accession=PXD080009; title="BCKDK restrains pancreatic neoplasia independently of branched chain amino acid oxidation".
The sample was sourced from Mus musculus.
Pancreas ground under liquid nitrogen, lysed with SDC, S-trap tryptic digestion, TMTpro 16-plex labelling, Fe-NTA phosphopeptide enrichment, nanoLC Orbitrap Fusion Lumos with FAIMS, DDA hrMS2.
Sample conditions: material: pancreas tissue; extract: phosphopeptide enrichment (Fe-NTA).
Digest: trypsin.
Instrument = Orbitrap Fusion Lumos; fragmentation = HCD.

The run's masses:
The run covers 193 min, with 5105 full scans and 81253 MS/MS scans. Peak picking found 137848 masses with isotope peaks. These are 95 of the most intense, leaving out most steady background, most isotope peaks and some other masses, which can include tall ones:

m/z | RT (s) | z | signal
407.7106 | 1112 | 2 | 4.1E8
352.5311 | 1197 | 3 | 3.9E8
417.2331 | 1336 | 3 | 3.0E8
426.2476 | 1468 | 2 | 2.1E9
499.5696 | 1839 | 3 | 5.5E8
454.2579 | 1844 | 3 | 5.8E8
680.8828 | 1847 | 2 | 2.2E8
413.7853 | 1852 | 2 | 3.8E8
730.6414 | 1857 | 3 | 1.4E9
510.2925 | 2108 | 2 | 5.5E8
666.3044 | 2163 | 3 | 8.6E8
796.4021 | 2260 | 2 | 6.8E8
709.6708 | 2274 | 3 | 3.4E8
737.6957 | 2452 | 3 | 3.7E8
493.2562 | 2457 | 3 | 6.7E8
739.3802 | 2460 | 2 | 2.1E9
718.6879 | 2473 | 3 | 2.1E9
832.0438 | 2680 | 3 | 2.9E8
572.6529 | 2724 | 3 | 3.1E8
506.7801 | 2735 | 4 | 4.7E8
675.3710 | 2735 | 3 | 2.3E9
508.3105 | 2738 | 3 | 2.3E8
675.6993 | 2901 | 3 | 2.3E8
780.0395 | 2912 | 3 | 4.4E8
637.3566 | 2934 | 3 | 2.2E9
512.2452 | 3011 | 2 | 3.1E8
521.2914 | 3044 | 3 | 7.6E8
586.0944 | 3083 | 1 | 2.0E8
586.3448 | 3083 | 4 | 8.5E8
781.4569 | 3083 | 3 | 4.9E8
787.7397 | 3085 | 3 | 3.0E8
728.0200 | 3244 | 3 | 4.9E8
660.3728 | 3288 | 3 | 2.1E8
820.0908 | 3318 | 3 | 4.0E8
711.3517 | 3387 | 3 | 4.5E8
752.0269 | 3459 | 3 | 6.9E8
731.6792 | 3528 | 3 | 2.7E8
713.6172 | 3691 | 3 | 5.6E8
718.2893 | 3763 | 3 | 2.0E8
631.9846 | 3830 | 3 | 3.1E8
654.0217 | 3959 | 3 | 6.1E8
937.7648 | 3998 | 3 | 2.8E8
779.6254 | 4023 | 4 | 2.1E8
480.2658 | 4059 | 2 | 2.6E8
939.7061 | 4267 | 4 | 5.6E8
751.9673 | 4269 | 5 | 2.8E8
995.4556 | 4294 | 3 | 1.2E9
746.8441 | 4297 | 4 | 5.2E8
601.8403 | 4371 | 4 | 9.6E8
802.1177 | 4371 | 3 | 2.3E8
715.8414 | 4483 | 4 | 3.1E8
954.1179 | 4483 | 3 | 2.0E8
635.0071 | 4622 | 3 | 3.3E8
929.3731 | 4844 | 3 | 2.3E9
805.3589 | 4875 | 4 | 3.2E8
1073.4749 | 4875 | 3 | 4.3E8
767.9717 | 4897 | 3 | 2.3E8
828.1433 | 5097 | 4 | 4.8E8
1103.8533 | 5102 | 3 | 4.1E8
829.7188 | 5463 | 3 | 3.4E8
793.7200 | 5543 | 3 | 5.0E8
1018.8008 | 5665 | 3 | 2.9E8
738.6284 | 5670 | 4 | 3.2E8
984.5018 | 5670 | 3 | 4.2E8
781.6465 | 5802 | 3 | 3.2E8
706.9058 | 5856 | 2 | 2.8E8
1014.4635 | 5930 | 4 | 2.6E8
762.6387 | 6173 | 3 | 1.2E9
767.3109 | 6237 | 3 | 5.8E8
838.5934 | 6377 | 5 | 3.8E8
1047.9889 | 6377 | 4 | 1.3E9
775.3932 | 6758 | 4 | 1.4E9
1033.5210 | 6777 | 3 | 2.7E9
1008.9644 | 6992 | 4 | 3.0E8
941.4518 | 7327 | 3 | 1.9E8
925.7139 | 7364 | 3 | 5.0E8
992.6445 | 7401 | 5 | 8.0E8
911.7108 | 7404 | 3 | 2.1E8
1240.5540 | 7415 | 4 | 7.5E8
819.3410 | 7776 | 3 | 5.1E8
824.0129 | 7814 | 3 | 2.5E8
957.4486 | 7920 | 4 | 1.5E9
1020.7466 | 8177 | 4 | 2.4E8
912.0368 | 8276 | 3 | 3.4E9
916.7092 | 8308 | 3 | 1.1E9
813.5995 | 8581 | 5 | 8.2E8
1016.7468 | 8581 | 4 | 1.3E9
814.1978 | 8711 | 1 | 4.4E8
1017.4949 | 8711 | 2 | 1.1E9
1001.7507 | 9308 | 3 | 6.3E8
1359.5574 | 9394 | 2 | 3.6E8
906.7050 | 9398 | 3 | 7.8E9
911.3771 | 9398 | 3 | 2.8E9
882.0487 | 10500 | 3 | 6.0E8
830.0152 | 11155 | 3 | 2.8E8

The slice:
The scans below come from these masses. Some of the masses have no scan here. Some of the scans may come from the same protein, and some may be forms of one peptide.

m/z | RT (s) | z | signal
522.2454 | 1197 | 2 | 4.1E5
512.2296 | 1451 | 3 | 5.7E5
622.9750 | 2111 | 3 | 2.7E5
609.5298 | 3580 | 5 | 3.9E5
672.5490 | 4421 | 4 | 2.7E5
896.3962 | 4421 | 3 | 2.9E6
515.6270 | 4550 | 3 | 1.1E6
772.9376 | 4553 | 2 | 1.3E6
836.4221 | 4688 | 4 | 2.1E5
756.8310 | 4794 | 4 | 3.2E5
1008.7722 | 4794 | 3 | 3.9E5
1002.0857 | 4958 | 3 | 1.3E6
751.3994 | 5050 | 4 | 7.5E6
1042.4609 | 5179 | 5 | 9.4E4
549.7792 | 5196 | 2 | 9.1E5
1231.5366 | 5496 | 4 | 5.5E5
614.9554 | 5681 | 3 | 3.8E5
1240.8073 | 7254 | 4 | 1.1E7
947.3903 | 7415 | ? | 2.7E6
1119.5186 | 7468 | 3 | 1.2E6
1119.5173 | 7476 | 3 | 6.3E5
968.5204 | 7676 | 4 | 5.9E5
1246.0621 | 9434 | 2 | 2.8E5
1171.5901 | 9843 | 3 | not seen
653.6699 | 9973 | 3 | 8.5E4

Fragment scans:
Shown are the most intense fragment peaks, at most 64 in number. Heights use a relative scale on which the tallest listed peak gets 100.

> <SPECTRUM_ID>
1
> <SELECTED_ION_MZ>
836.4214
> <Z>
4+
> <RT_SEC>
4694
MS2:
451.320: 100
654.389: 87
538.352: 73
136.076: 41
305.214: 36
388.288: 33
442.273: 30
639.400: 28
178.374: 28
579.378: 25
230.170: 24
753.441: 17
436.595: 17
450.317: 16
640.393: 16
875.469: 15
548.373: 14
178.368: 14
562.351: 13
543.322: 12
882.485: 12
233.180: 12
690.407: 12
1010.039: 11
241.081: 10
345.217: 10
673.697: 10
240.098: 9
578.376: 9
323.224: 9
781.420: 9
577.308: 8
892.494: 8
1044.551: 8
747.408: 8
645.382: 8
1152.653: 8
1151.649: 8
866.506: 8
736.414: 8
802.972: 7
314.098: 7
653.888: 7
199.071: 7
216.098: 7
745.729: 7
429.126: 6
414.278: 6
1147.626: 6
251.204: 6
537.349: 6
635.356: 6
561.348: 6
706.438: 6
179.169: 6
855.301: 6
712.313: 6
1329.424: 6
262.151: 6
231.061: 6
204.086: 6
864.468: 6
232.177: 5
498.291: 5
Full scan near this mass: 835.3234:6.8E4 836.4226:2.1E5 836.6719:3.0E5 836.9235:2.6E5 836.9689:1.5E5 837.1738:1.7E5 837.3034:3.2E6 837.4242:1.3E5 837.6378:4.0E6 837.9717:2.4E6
Explained peaks:
451.32,y1 +K[TMTpro]
538.35,y2 +S
639.40,y3 +T
753.44,y4 +N
882.49,y5 +E
442.27,b1 +[TMTpro]-H
543.32,b2 +T
747.41,b4 +FG
875.47,b5 +Q
654.39,b6^2+ +K[TMTpro]
436.60,b6^3+
802.97,b9^2+ +PSL
736.41,y4-NH3
864.47,y5-H2O
645.38,b6-H2O^2+
1010.04,b13-H3PO4^2+
414.28,a1
216.10,internal SQ
305.21,tag ion
Top candidate: [TMTpro]-HTFGQK[TMTpro]PSLS[Phospho]TEDSQEENTSK[TMTpro]
ID confidence: 55%
Other candidates: [TMTpro]-HTFGQK[TMTpro]PSLST[Phospho]EDSQEENTSK[TMTpro], probability 25%; [TMTpro]-HTFGQK[TMTpro]PSLSTEDS[Phospho]QEENTSK[TMTpro], probability 10%; [TMTpro]-HTFGQK[TMTpro]PS[Phospho]LSTEDSQEENTSK[TMTpro], probability 10%
From: FYN-binding protein 1 (Fyb1, O35601)

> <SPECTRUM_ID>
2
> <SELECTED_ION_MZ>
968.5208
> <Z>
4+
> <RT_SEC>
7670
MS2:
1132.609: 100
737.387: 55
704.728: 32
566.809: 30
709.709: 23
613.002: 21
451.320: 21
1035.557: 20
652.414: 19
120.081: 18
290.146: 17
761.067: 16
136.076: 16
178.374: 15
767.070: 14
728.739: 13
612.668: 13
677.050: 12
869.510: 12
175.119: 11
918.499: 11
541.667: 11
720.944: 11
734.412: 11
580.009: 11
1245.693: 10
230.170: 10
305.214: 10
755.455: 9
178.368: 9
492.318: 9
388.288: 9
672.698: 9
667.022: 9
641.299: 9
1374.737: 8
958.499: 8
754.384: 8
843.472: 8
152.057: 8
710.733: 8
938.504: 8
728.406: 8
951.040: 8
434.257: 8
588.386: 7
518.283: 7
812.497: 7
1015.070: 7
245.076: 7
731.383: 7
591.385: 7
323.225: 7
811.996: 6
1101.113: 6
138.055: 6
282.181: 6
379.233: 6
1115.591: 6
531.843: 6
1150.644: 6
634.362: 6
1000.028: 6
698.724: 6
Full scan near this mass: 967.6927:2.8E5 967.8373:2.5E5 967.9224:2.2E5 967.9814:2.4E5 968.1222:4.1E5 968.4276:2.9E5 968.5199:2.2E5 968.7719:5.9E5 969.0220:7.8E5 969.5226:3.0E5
Explained peaks:
175.12,y1 +R
290.15,y2 +D
641.30,y5 +VHD
754.38,y6 +I
938.50,y8 +AL
1035.56,y9 +P
518.28,y9^2+
1132.61,y10 +P
566.81,y10^2+
1245.69,y11 +I
1374.74,y12 +E
434.26,b1 +[TMTpro]-E
531.84,b4^2+ +K[TMTpro]PV
588.39,b5^2+ +I
652.41,b6^2+ +Q
720.94,b7^2+ +H
918.50,b10^2+ +S[Phospho]ID
612.67,b10^3+
1000.03,b11^2+ +Y
667.02,b11^3+
709.71,b12^3+ +Q
767.07,b14^3+ +TA
1115.59,y10-NH3
728.41,y13-H2O^2+
755.46,b8-H3PO4^2+
812.00,b9-H3PO4^2+
869.51,b10-H3PO4^2+
951.04,b11-H3PO4^2+
1015.07,b12-H3PO4^2+
1101.11,b14-H3PO4^2+
1150.64,b15-H3PO4^2+
282.18,internal PAL
379.23,internal IPPA
492.32,internal PPALI
591.39,internal PPALIV
136.08,imm(Y)
305.21,tag ion
613.00,b10^3+ 13C
812.50,b9-H3PO4^2+ 13C
Top candidate: [TMTpro]-EK[TMTpro]PVIQHS[Phospho]IDYQTAVVEIPPALIVHDDR
ID confidence: 99%
Other candidates: nothing close
From: Protein diaphanous homolog 2 (Diaph2, O70566)

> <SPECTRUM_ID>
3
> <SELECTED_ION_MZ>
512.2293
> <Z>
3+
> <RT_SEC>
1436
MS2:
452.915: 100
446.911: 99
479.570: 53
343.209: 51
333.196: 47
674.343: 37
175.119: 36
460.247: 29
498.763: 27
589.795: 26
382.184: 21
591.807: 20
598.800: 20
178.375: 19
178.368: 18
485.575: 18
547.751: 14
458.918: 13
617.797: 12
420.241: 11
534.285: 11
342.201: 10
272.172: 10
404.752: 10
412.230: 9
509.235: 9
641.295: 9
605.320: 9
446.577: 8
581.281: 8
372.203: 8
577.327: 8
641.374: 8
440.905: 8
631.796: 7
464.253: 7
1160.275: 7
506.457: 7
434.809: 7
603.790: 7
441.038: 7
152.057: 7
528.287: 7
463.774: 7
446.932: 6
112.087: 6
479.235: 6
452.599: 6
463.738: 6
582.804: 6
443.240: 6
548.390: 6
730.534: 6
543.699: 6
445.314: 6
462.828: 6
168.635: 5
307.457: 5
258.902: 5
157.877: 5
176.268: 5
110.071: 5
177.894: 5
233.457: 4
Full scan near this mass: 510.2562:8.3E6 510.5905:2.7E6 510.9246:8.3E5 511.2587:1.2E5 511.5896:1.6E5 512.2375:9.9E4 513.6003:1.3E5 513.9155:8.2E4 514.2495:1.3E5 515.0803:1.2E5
Explained peaks:
175.12,y1 +R
343.21,y3 +PA
382.18,y6^2+ +PRS[Phospho]
420.24,b1 +[TMTpro]-D
534.29,b3 +GG
605.32,b4 +A
412.23,y4-H3PO4
333.20,y6-H3PO4^2+
509.24,y10-H3PO4^2+
674.34,b5-H3PO4
464.25,b7-H3PO4^2+
547.75,b8-H3PO4^2+
631.80,b10-H3PO4^2+
577.33,a4
479.57,parent-H3PO4^3+
112.09,imm(R-NH3)
Top candidate: [TMTpro]-DGGAS[Phospho]PRS[Phospho]PAR
ID confidence: 99%
Other candidates: nothing close
From: Histone RNA hairpin-binding protein (Slbp, P97440)

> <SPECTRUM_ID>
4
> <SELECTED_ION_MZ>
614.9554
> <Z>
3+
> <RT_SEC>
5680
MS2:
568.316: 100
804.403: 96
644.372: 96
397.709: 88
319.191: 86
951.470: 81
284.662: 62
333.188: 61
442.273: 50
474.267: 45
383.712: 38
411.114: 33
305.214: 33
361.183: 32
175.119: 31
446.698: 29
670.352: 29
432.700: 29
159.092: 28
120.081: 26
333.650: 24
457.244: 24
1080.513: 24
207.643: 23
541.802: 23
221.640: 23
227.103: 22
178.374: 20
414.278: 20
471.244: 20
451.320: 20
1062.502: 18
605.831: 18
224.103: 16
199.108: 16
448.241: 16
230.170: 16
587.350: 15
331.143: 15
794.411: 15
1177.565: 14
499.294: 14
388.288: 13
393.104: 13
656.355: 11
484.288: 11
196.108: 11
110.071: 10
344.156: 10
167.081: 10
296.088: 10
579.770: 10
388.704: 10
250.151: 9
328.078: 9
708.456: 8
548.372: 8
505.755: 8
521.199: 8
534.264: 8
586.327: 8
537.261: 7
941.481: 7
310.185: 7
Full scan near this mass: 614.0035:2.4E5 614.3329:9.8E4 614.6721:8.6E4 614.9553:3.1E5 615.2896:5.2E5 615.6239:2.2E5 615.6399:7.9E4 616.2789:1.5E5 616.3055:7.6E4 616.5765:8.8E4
Explained peaks:
175.12,y1 +R
361.18,y3 +GE
474.27,y4 +L
587.35,y5 +I
644.37,y6 +G
804.40,y7 +C[Carbamidomethyl]
951.47,y8 +F
1080.51,y9 +E
1177.57,y10 +P
442.27,b1 +[TMTpro]-H
221.64,b1^2+
499.29,b2 +G
250.15,b2^2+
333.65,b3^2+ +S[Phospho]
446.70,b5^2+ +PE
344.16,y3-NH3
457.24,y4-NH3
1062.50,y9-H2O
568.32,b3-H3PO4
284.66,b3-H3PO4^2+
333.19,b4-H3PO4^2+
794.41,b5-H3PO4
397.71,b5-H3PO4^2+
941.48,b6-H3PO4
471.24,b6-H3PO4^2+
579.77,b8-H3PO4^2+
414.28,a1
199.11,internal PE-CO
227.10,internal PE
331.14,internal C[Carbamidomethyl]GI
110.07,imm(H)
120.08,imm(F)
305.21,tag ion
Top candidate: [TMTpro]-HGS[Phospho]PEFC[Carbamidomethyl]GILGER
ID confidence: 99%
Other candidates: nothing close
From: SH2 domain-containing adapter protein B (Shb, Q6PD21)

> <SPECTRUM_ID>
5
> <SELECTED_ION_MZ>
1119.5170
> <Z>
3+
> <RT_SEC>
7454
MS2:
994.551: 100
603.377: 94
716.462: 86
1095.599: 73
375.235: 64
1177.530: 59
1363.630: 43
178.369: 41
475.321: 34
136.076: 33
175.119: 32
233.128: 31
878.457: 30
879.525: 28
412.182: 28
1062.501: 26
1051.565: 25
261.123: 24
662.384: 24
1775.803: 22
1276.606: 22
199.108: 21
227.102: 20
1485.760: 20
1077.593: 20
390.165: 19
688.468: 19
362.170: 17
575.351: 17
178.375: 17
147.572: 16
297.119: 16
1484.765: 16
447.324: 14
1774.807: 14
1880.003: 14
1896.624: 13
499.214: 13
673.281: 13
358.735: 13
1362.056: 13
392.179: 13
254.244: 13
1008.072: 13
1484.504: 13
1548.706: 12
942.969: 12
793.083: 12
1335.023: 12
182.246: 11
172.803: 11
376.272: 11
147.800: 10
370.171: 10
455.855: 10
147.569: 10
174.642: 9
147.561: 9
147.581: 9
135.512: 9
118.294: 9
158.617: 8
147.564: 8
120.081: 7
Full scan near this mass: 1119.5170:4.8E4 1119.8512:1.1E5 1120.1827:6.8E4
Explained peaks:
175.12,y1 +R
375.24,y3 +SL
575.35,y5 +TV
662.38,y6 +S
878.46,y8 +SE
475.32,b2 +[TMTpro]-GI
603.38,b3 +Q
716.46,b4 +L
879.53,b5 +Y
994.55,b6 +D
1095.60,b7 +T
1484.77,b10 +PYE
1062.50,y10-H3PO4
1177.53,y11-H3PO4
1276.61,y12-H3PO4
1363.63,y13-H3PO4
1548.71,y15-H3PO4
1774.81,y17-H3PO4
1077.59,b7-H2O
447.32,a2
688.47,a4
199.11,internal TP
227.10,internal EP
233.13,internal PY-CO
261.12,internal PY
362.17,internal TPY
390.17,internal PYE
392.18,internal LYD
412.18,internal PEGQ
499.21,internal PEGQS
673.28,internal PYEPEG
136.08,imm(Y)
1485.76,b10 13C
1775.80,y17-H3PO4 13C
Top candidate: [TMTpro]-GIQLYDTPYEPEGQSVDS[Phospho]DSESTVSLR
ID confidence: 98%
Other candidates: nothing close
From: SH2 domain-containing adapter protein B (Shb, Q6PD21)

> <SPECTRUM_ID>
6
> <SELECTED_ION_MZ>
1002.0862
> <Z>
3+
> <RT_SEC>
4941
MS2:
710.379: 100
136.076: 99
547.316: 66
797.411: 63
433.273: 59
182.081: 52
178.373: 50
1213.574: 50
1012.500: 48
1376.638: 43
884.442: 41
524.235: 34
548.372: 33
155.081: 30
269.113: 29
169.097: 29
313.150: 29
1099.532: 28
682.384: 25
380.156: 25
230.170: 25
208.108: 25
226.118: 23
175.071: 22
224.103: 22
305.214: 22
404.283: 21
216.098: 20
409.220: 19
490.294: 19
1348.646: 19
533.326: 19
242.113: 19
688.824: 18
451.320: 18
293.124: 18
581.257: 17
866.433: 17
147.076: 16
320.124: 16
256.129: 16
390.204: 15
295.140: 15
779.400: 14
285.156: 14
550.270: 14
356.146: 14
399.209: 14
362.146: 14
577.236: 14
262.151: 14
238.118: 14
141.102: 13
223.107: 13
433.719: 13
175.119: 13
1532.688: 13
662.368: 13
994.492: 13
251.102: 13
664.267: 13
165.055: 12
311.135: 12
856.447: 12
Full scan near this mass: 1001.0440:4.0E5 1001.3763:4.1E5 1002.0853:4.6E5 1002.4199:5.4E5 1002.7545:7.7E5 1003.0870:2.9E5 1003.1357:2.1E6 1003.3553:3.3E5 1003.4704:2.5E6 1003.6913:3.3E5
Explained peaks:
182.08,y1 +Y
269.11,y2 +S
356.15,y3 +S
524.24,y5 +PA
581.26,y6 +G
433.27,b1 +[TMTpro]-Q
490.29,b2 +G
547.32,b3 +G
710.38,b4 +Y
797.41,b5 +S
884.44,b6 +S
1012.50,b7 +Q
1099.53,b8 +S
1213.57,b9 +N
1376.64,b10 +Y
251.10,y2-H2O
779.40,b5-H2O
866.43,b6-H2O
994.49,b7-H2O
1532.69,b12-H3PO4
682.38,a4
856.45,a6
1348.65,a10
141.10,internal PA-CO
147.08,internal SS-CO
155.08,internal PG
169.10,internal PA
175.07,internal SS
216.10,internal SQ
224.10,internal PGS-H2O
226.12,internal GPA
238.12,internal PAS-H2O
242.11,internal PGS
256.13,internal PAS
313.15,internal SGPA
136.08,imm(Y)
305.21,tag ion
Top candidate: [TMTpro]-QGGYSSQSNYSS[Phospho]PGSSQSYSGPASSY
ID confidence: 70%
Other candidates: [TMTpro]-QGGYSSQSNYS[Phospho]SPGSSQSYSGPASSY, probability 10%; [TMTpro]-QGGYSSQSNYSSPGSSQS[Phospho]YSGPASSY, probability 5%; [TMTpro]-QGGYSSQSNYSSPGSS[Phospho]QSYSGPASSY, probability 5%
From: Interleukin enhancer-binding factor 3 (Ilf3, Q9Z1X4)

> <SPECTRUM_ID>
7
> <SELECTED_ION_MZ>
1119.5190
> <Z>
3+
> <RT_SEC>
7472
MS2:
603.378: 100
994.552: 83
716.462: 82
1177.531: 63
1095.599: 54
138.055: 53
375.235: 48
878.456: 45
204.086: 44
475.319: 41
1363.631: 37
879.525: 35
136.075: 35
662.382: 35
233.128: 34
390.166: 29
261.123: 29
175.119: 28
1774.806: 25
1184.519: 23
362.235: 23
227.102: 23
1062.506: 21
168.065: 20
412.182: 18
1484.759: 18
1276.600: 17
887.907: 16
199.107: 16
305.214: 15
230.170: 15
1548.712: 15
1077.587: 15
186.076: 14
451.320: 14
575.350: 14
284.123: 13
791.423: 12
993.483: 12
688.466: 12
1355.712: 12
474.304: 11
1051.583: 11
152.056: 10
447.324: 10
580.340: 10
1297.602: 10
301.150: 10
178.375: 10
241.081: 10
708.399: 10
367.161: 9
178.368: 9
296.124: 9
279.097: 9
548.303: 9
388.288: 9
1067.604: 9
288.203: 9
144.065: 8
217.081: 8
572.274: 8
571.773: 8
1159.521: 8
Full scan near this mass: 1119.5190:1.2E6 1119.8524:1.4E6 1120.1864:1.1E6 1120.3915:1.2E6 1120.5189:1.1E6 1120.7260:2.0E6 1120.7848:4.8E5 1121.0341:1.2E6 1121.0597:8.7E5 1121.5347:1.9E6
The same precursor as scan 5 and at about the same time. Shared peaks include that scan's b6, b7, b10, y1, y3, y5, y6 and y8.
Explained peaks:
175.12,y1 +R
288.20,y2 +L
375.24,y3 +S
474.30,y4 +V
575.35,y5 +T
662.38,y6 +S
791.42,y7 +E
878.46,y8 +S
993.48,y9 +D
362.24,b1 +[TMTpro]-G
475.32,b2 +I
603.38,b3 +Q
716.46,b4 +L
879.53,b5 +Y
994.55,b6 +D
1095.60,b7 +T
1355.71,b9 +PY
1484.76,b10 +E
1062.51,y10-H3PO4
1177.53,y11-H3PO4
1276.60,y12-H3PO4
1363.63,y13-H3PO4
1548.71,y15-H3PO4
1774.81,y17-H3PO4
887.91,y17-H3PO4^2+
1077.59,b7-H2O
447.32,a2
688.47,a4
1067.60,a7
199.11,internal TP
217.08,internal DT
227.10,internal EP
233.13,internal PY-CO
261.12,internal PY
279.10,internal YD
284.12,internal PEG
390.17,internal PYE
412.18,internal PEGQ
136.08,imm(Y)
305.21,tag ion
Top candidate: [TMTpro]-GIQLYDTPYEPEGQSVDS[Phospho]DSESTVSLR
ID confidence: 99%
Other candidates: nothing close
From: SH2 domain-containing adapter protein B (Shb, Q6PD21)

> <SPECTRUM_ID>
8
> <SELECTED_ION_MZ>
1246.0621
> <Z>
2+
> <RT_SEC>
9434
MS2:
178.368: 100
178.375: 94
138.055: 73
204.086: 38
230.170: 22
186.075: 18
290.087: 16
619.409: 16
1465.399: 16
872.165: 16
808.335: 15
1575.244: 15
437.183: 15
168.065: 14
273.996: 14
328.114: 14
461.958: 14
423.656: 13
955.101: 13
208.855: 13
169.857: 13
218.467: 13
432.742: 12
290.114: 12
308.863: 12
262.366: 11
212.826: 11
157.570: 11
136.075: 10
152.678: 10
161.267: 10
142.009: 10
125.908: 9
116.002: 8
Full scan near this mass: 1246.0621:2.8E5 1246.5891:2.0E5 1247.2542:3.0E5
Explained peaks: nothing assigned
Top candidate: no reliable match

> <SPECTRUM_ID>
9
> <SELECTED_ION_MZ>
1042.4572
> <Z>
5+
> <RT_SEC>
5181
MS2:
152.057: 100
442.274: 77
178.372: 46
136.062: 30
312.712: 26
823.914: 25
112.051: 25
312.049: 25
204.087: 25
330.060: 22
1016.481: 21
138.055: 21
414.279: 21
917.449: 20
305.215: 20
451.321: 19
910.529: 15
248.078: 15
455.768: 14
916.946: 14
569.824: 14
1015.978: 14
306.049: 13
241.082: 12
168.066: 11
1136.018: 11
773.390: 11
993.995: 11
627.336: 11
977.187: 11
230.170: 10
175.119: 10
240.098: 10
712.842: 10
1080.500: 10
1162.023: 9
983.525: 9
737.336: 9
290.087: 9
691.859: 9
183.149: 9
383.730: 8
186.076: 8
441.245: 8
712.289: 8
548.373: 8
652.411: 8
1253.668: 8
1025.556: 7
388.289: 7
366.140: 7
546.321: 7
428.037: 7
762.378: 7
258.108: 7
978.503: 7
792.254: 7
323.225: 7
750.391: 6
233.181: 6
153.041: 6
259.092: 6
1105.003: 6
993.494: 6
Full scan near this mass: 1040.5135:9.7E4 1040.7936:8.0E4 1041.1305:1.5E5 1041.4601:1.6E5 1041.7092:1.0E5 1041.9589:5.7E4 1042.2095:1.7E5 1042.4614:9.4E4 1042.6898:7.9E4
Explained peaks:
175.12,y1 +R
910.53,y5
455.77,y5^2+
1025.56,y6 +D
569.82,y7^2+ +I
1253.67,y8 +D
627.34,y8^2+
691.86,y9^2+ +E
773.39,y10^2+ +Y
823.91,y11^2+ +T
916.95,y13^2+ +GE
442.27,b1 +[TMTpro]-H
652.41,b3 +PI
383.73,b4^2+ +N
441.25,b5^2+ +D
712.84,b10^2+
762.38,b11^2+ +V
1105.00,b18^2+
1162.02,b19^2+ +N
1015.98,y15-H3PO4^2+
1080.50,y16-H3PO4^2+
993.49,b6-NH3
414.28,a1
305.22,tag ion
917.45,y13^2+ 13C
1016.48,y15-H3PO4^2+ 13C
Top candidate: [TMTpro]-HPINDENQDGVMHSDGTGNLEEEQES[Phospho]EGETYEDIDSSK[TMTpro]ER
ID confidence: 85%
Other candidates: nothing close
From: FYN-binding protein 1 (Fyb1, O35601)

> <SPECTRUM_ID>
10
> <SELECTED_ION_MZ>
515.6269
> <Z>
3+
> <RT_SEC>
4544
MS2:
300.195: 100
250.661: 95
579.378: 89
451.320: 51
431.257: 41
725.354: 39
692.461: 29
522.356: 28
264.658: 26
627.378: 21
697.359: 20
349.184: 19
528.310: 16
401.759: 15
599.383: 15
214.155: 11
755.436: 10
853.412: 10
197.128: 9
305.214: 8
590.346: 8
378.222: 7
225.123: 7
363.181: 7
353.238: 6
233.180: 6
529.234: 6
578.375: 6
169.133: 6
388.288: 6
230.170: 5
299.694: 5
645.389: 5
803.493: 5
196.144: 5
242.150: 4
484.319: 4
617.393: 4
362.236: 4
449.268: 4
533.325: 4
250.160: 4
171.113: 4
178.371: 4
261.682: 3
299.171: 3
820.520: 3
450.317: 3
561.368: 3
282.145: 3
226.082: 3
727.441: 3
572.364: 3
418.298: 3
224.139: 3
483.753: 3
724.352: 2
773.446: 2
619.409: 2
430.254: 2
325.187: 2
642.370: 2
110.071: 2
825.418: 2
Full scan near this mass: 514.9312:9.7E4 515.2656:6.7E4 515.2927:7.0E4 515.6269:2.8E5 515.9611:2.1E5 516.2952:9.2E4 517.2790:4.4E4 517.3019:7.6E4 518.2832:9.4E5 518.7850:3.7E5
Explained peaks:
451.32,y1 +K[TMTpro]
522.36,y2 +A
261.68,y2^2+
579.38,y3 +G
692.46,y4 +L
820.52,y5 +Q
362.24,b1 +[TMTpro]-G
529.23,b2 +S[Phospho]
725.35,b4 +PV
853.41,b5 +Q
561.37,y3-H2O
803.49,y5-NH3
431.26,b2-H3PO4
528.31,b3-H3PO4
627.38,b4-H3PO4
755.44,b5-H3PO4
697.36,a4
825.42,a5
169.13,internal PV-CO
171.11,internal LG
197.13,internal PV
214.16,internal QL-CO
242.15,internal QL
299.17,internal QLG
325.19,internal PVQ
305.21,tag ion
Top candidate: [TMTpro]-GS[Phospho]PVQLGAK[TMTpro]
ID confidence: 99%
Other candidates: nothing close
From: FYN-binding protein 1 (Fyb1, O35601)

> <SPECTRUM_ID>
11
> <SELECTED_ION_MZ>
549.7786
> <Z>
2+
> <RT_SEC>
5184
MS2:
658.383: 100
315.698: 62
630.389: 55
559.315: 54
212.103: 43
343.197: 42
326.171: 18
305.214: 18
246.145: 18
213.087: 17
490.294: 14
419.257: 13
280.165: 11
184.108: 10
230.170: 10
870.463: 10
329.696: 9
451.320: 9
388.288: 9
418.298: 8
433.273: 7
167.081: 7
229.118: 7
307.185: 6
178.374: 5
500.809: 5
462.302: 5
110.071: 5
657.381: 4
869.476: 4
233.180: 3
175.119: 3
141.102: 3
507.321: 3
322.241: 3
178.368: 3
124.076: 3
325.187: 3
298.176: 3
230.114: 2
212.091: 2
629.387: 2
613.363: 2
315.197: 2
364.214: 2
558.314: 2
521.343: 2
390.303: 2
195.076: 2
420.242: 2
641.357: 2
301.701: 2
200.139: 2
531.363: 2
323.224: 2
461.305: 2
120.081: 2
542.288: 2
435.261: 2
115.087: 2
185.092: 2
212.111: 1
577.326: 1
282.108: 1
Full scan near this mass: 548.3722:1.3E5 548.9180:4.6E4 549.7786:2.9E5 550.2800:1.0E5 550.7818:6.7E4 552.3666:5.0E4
Explained peaks:
246.15,y2 +NL
343.20,y3 +P
419.26,b1 +[TMTpro]-N
490.29,b2 +A
229.12,y2-NH3
325.19,y3-H2O
326.17,y3-NH3
559.32,b3-H3PO4
658.38,b4-H3PO4
869.48,b6-H3PO4
462.30,a2
184.11,internal PN-CO
212.10,internal PN
305.21,tag ion
Top candidate: [TMTpro]-NAS[Phospho]VPNL
ID confidence: 99%
Other candidates: nothing close
From: Mitochondrial fission regulator 1-like (Mtfr1l, Q9CWE0)

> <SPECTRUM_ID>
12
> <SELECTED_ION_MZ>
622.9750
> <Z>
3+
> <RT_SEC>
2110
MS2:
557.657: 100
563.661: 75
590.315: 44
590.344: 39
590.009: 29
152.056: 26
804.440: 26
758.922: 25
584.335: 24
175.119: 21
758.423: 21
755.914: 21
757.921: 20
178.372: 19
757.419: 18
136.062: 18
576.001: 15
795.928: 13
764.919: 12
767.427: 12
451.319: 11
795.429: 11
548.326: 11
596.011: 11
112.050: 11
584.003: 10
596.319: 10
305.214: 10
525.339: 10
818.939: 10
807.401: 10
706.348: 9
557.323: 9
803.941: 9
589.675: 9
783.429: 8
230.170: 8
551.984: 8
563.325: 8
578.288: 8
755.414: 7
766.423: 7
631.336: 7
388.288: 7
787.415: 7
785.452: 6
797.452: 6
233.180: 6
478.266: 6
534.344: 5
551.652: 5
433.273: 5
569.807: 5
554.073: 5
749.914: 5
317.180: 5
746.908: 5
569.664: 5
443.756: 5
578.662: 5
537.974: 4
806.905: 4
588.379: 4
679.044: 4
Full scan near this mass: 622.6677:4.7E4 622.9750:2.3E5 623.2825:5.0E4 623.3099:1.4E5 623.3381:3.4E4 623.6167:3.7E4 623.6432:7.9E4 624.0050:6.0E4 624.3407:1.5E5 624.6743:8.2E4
Explained peaks:
451.32,y1 +K[TMTpro]
588.38,y2 +H
569.81,y6^2+
433.27,b1 +[TMTpro]-Q
785.45,y4-H3PO4
631.34,b3-H3PO4
443.76,b5-H3PO4^2+
590.32,parent-H3PO4^3+
305.21,tag ion
Top candidate: [TMTpro]-QES[Phospho]VRS[Phospho]QHK[TMTpro]
ID confidence: 65%
Other candidates: nothing close
From: SH2 domain-containing adapter protein B (Shb, Q6PD21), if the peptide is right

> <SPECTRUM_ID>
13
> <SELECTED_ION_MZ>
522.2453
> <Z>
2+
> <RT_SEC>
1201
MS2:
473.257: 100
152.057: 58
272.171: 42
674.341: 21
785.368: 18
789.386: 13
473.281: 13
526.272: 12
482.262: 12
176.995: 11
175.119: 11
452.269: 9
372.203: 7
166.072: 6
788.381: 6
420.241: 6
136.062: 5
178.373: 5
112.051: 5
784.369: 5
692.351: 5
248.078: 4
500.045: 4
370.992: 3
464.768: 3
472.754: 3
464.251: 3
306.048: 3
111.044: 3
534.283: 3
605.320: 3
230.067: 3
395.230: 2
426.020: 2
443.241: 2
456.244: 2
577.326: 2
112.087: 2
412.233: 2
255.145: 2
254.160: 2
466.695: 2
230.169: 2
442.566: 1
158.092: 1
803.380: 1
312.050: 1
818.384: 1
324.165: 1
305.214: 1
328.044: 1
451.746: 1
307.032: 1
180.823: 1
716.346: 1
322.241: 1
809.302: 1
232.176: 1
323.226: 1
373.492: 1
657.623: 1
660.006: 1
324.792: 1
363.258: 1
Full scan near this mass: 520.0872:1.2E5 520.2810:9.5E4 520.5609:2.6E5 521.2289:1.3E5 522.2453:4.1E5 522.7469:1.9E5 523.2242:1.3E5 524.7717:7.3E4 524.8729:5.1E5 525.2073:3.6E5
Against scan 3, this peptide measures about 491.19 Da lighter. The peaks in common include that scan's b1, b3, b4 and y1.
Explained peaks:
175.12,y1 +R
272.17,y2 +P
420.24,b1 +[TMTpro]-D
534.28,b3 +GG
605.32,b4 +A
158.09,y1-NH3
254.16,y2-H2O
255.15,y2-NH3
412.23,y4-H3PO4
526.27,y6-H3PO4
674.34,b5-H3PO4
577.33,a4
473.26,parent-H3PO4^2+
112.09,imm(R-NH3)
305.21,tag ion
Top candidate: [TMTpro]-DGGAS[Phospho]PR
ID confidence: 75%
Other candidates: nothing close
From: Histone RNA hairpin-binding protein (Slbp, P97440), if the peptide is right

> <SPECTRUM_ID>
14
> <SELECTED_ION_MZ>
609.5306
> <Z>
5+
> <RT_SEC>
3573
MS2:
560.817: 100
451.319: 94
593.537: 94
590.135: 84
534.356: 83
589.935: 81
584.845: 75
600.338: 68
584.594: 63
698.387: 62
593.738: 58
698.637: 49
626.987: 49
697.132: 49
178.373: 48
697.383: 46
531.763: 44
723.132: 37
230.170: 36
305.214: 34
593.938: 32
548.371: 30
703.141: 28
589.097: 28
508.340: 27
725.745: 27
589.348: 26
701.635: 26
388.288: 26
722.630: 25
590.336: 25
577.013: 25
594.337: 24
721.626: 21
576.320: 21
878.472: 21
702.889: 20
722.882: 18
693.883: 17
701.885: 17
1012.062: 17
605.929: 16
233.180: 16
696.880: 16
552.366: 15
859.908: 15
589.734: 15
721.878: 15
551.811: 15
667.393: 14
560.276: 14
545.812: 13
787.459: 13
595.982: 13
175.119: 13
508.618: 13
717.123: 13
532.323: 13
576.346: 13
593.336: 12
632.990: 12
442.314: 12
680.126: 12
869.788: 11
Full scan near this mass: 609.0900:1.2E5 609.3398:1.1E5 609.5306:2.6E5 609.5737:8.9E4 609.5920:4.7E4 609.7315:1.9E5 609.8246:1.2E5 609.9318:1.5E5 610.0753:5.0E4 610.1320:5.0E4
Explained peaks:
451.32,y1 +K[TMTpro]
442.31,y2^2+ +K[TMTpro]
534.36,y4^2+ +PS
531.76,b6^2+
560.28,b7^2+ +G
589.94,parent-H3PO4^5+
605.93,parent-H2O^5+
305.21,tag ion
590.14,parent-H3PO4^5+ 13C
590.34,parent-H3PO4^5+ 13C2
Top candidate: [TMTpro]-RPMEEDGEEK[TMTpro]S[Phospho]PSK[TMTpro]K[TMTpro]
ID confidence: 80%
Other candidates: [TMTpro]-RPMEEDGEEK[TMTpro]SPS[Phospho]K[TMTpro]K[TMTpro], probability 10%
From: Interleukin enhancer-binding factor 3 (Ilf3, Q9Z1X4)

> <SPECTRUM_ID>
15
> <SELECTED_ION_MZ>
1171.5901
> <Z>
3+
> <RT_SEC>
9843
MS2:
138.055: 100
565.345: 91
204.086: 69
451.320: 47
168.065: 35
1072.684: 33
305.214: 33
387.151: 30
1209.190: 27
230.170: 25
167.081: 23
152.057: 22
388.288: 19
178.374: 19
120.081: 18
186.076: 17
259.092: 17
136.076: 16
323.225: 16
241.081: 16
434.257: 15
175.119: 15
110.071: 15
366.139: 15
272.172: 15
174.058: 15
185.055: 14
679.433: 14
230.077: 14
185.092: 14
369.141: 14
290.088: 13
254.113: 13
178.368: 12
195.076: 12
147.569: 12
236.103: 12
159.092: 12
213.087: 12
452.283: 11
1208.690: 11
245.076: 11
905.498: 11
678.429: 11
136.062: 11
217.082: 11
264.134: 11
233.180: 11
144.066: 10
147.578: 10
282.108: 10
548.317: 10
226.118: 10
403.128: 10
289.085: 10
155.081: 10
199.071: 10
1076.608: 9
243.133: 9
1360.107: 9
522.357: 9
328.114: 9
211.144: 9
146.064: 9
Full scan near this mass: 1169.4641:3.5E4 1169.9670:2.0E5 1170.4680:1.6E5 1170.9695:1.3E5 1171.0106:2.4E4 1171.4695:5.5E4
Explained peaks:
175.12,y1 +R
272.17,y2 +P
565.35,y5 +PPV
678.43,y6 +L
1072.68,y10
174.06,b1 +[Acetyl]-M
289.09,b2 +D
403.13,b3 +N
548.32,y5-NH3
1208.69,y20-H3PO4^2+
146.06,a1
305.21,tag ion
1209.19,y20-H3PO4^2+ 13C
Top candidate: [Acetyl]-MDNPSSDPLPSTLS[Phospho]GEEEK[TMTpro]PLALLPPVPR
ID confidence: 50%
Other candidates: [Acetyl]-MDNPSSDPLPS[Phospho]TLSGEEEK[TMTpro]PLALLPPVPR, probability 20%; [Acetyl]-MDNPSSDPLPST[Phospho]LSGEEEK[TMTpro]PLALLPPVPR, probability 15%
From: Zinc finger protein 524 (Znf524, Q9D0B1)

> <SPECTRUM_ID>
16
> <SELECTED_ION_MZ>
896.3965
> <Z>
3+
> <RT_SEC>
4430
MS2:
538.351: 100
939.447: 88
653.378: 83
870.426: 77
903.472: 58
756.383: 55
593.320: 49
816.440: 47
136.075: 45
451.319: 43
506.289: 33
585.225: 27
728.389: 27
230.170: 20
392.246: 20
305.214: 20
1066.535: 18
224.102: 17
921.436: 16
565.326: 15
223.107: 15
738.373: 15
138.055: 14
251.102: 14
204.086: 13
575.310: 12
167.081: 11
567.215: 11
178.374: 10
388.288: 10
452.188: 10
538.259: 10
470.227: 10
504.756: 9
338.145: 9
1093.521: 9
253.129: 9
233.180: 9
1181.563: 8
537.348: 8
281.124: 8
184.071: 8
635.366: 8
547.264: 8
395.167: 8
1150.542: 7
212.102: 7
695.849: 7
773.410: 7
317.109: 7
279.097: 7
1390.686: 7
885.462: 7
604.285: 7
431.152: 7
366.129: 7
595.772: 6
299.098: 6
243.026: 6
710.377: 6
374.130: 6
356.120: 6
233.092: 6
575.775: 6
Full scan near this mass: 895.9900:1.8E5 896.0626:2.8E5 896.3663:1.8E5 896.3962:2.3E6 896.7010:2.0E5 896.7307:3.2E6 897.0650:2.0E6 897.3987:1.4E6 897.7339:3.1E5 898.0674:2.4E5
Explained peaks:
451.32,y1 +K[TMTpro]
538.35,y2 +S
653.38,y3 +D
816.44,y4 +Y
903.47,y5 +S
1066.54,y6 +Y
1181.56,y7 +D
392.25,b1 +[TMTpro]-S
506.29,b2 +N
593.32,b3 +S
756.38,b4 +Y
870.43,b5 +N
635.37,y3-H2O
885.46,y5-H2O
575.31,b3-H2O
738.37,b4-H2O
939.45,b6-H3PO4
1093.52,b8-H3PO4
1150.54,b9-H3PO4
565.33,a3
728.39,a4
212.10,internal PGG
223.11,internal SY-CO
233.09,internal SY-H2O
251.10,internal SY
279.10,internal DY
317.11,internal GGSD
366.13,internal SDY
136.08,imm(Y)
305.21,tag ion
Top candidate: [TMTpro]-SNSYNS[Phospho]PGGGGGSDYSYDSK[TMTpro]
ID confidence: 99%
Other candidates: nothing close
From: Interleukin enhancer-binding factor 3 (Ilf3, Q9Z1X4)

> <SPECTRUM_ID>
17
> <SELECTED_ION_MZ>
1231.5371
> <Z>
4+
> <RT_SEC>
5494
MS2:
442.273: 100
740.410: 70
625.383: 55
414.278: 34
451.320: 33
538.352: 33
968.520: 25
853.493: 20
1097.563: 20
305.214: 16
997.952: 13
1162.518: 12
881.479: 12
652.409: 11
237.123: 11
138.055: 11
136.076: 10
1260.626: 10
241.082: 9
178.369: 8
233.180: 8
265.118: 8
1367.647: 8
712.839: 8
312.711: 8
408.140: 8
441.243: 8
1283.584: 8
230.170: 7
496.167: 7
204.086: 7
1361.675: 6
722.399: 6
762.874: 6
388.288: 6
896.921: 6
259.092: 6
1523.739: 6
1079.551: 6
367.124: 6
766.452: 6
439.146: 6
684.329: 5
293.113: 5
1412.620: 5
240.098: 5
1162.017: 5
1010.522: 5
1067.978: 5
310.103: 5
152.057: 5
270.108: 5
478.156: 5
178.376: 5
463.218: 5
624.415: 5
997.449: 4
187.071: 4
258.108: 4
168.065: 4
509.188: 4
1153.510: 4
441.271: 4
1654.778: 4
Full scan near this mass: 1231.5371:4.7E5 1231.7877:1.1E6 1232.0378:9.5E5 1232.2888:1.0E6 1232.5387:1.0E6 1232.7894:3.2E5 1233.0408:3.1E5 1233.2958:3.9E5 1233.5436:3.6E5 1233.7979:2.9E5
Against scan 9, the neutral mass is about 285.13 Da lighter. Recurring here: that scan's b1, b3, b5^2+, b10^2+ and b19^2+. Moved by the same mass: scan 9's y5 to 625.38 (y3 here), y6 to 740.41 (y4 here), y8 to 968.52 (y6 here).
Explained peaks:
451.32,y1 +K[TMTpro]
538.35,y2 +S
625.38,y3 +S
740.41,y4 +D
853.49,y5 +I
968.52,y6 +D
1097.56,y7 +E
1260.63,y8 +Y
1361.68,y9 +T
442.27,b1 +[TMTpro]-H
652.41,b3 +PI
766.45,b4 +N
881.48,b5 +D
441.24,b5^2+
1010.52,b6 +E
1367.65,b9 +NQD
684.33,b9^2+
712.84,b10^2+ +G
1523.74,b11 +V
1654.78,b12 +M
997.45,b15^2+ +HSD
1162.02,b19^2+
722.40,y4-H2O
1079.55,y7-H2O
1067.98,b17-NH3^2+
1153.51,b19-NH3^2+
414.28,a1
624.42,a3
187.07,internal EG
237.12,internal TY-CO
240.10,internal EQ-H2O
241.08,internal EE-H2O
258.11,internal EQ
259.09,internal EE
265.12,internal TY
293.11,internal YE
408.14,internal YED
509.19,internal TYED
136.08,imm(Y)
305.21,tag ion
1162.52,b19^2+ 13C
Top candidate: [TMTpro]-HPINDENQDGVMHSDGTGNLEEEQES[Phospho]EGETYEDIDSSK[TMTpro]
ID confidence: 85%
Other candidates: [TMTpro]-HPINDENQDGVMHSDGT[Phospho]GNLEEEQESEGETYEDIDSSK[TMTpro], probability 5%
From: FYN-binding protein 1 (Fyb1, O35601)

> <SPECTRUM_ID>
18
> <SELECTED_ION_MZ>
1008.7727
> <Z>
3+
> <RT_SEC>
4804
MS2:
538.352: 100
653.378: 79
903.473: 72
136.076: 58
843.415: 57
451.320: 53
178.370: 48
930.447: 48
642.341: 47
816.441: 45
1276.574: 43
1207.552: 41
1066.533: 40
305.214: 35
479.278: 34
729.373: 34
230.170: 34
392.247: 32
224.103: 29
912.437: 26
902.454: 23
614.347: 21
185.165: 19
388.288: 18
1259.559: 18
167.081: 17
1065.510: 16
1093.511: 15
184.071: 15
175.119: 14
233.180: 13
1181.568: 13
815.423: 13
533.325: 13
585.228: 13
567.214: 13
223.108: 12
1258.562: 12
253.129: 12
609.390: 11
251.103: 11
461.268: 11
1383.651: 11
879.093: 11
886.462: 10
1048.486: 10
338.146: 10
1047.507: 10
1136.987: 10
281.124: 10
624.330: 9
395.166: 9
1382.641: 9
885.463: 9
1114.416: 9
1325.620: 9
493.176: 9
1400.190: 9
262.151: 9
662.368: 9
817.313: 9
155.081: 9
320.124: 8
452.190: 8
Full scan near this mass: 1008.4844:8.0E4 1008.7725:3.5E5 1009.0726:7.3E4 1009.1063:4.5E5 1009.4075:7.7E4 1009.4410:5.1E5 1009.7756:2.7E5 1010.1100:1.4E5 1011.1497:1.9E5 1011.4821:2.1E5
Compared with scan 16, this peptide measures about 337.13 Da heavier. Recurring here: scan 16's b1, y1, y2, y3, y4, y5, y6 and y7. Moved by the same mass: that scan's b2 to 843.42 (b5 here), b3 to 930.45 (b6 here), b4 to 1093.51 (b7 here), b5 to 1207.55 (b8 here).
Explained peaks:
451.32,y1 +K[TMTpro]
538.35,y2 +S
653.38,y3 +D
816.44,y4 +Y
903.47,y5 +S
1066.53,y6 +Y
1181.57,y7 +D
1325.62,y9 +GS
1382.64,y10 +G
392.25,b1 +[TMTpro]-S
479.28,b2 +S
642.34,b3 +Y
729.37,b4 +S
843.42,b5 +N
930.45,b6 +S
1093.51,b7 +Y
1207.55,b8 +N
885.46,y5-H2O
461.27,b2-H2O
624.33,b3-H2O
912.44,b6-H2O
1276.57,b9-H3PO4
614.35,a3
815.42,a5
902.45,a6
1065.51,a7
155.08,internal PG
223.11,internal SY-CO
251.10,internal SY
136.08,imm(Y)
305.21,tag ion
1383.65,y10 13C
Top candidate: [TMTpro]-SSYSNSYNS[Phospho]PGGGGGSDYSYDSK[TMTpro]
ID confidence: 98%
Other candidates: nothing close
From: Interleukin enhancer-binding factor 3 (Ilf3, Q9Z1X4)

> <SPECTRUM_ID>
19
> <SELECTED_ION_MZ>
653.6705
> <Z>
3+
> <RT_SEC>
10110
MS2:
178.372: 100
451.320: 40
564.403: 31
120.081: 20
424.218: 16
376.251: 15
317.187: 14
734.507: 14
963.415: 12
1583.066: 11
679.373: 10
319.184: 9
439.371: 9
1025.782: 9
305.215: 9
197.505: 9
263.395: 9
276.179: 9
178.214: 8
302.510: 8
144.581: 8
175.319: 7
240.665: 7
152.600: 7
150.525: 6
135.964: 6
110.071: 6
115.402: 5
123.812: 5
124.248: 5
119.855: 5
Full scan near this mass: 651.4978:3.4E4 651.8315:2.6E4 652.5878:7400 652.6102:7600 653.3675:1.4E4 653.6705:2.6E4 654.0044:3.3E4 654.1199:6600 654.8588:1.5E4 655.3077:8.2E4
Explained peaks:
451.32,y1 +K[TMTpro]
564.40,y2 +L
734.51,y4 +GI
376.25,b1 +[TMTpro]-A
963.42,b6
679.37,b4-H3PO4
120.08,imm(F)
305.22,tag ion
Top candidate: [TMTpro]-ASS[Phospho]FADMMGILK[TMTpro]
ID confidence: 55%
Other candidates: [TMTpro]-AS[Phospho]SFADMMGILK[TMTpro], probability 40%
From: Mitochondrial fission regulator 1-like (Mtfr1l, Q9CWE0)

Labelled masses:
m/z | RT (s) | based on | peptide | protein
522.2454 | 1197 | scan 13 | [TMTpro]-DGGAS[Phospho]PR (uncertain) | Slbp, if the peptide is right
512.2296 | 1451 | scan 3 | [TMTpro]-DGGAS[Phospho]PRS[Phospho]PAR | Slbp
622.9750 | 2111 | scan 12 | [TMTpro]-QES[Phospho]VRS[Phospho]QHK[TMTpro] (uncertain) | Shb, if the peptide is right
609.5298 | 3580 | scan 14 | [TMTpro]-RPMEEDGEEK[TMTpro]S[Phospho]PSK[TMTpro]K[TMTpro] (site uncertain) | Ilf3
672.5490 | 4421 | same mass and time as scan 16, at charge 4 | [TMTpro]-SNSYNS[Phospho]PGGGGGSDYSYDSK[TMTpro] | Ilf3
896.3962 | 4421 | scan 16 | [TMTpro]-SNSYNS[Phospho]PGGGGGSDYSYDSK[TMTpro] | Ilf3
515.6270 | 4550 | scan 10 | [TMTpro]-GS[Phospho]PVQLGAK[TMTpro] | Fyb1
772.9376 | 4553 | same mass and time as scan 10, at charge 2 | [TMTpro]-GS[Phospho]PVQLGAK[TMTpro] | Fyb1
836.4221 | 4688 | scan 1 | [TMTpro]-HTFGQK[TMTpro]PSLS[Phospho]TEDSQEENTSK[TMTpro] (site uncertain) | Fyb1
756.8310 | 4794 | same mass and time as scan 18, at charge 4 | [TMTpro]-SSYSNSYNS[Phospho]PGGGGGSDYSYDSK[TMTpro] | Ilf3
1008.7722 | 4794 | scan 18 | [TMTpro]-SSYSNSYNS[Phospho]PGGGGGSDYSYDSK[TMTpro] | Ilf3
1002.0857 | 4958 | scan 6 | [TMTpro]-QGGYSSQSNYSS[Phospho]PGSSQSYSGPASSY (site uncertain) | Ilf3
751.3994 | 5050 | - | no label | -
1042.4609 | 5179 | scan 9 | [TMTpro]-HPINDENQDGVMHSDGTGNLEEEQES[Phospho]EGETYEDIDSSK[TMTpro]ER | Fyb1
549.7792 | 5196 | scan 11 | [TMTpro]-NAS[Phospho]VPNL | Mtfr1l
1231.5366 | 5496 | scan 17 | [TMTpro]-HPINDENQDGVMHSDGTGNLEEEQES[Phospho]EGETYEDIDSSK[TMTpro] (site uncertain) | Fyb1
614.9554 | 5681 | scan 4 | [TMTpro]-HGS[Phospho]PEFC[Carbamidomethyl]GILGER | Shb
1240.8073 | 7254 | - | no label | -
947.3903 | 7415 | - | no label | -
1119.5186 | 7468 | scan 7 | [TMTpro]-GIQLYDTPYEPEGQSVDS[Phospho]DSESTVSLR | Shb
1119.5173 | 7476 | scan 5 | [TMTpro]-GIQLYDTPYEPEGQSVDS[Phospho]DSESTVSLR | Shb
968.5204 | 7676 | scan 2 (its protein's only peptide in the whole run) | [TMTpro]-EK[TMTpro]PVIQHS[Phospho]IDYQTAVVEIPPALIVHDDR | Diaph2 (rests on one peptide)
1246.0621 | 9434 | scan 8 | no label | -
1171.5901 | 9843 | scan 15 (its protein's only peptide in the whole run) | [Acetyl]-MDNPSSDPLPSTLS[Phospho]GEEEK[TMTpro]PLALLPPVPR (site uncertain) | Znf524 (rests on one peptide)
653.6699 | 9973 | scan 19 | [TMTpro]-ASS[Phospho]FADMMGILK[TMTpro] (site uncertain) | Mtfr1l

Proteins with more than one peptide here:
- Scans 1, 9, 10 and 17: 4 peptides of FYN-binding protein 1 (Fyb1, O35601). These scans cover residues 194-214, 221-229 and 420-459 of its 819 residues.
- Scans 4, 5 and 7: 2 peptides of SH2 domain-containing adapter protein B (Shb, Q6PD21). These scans cover residues 287-313 and 380-392 of its 503 residues. Scan 12 may belong here too.
- Scans 6, 14, 16 and 18: 4 peptides of Interleukin enhancer-binding factor 3 (Ilf3, Q9Z1X4). These scans cover residues 372-386, 786-808 and 853-878 of its 898 residues.
- Scans 11 and 19: 2 peptides of Mitochondrial fission regulator 1-like (Mtfr1l, Q9CWE0). These scans cover residues 98-104 and 233-244 of its 289 residues.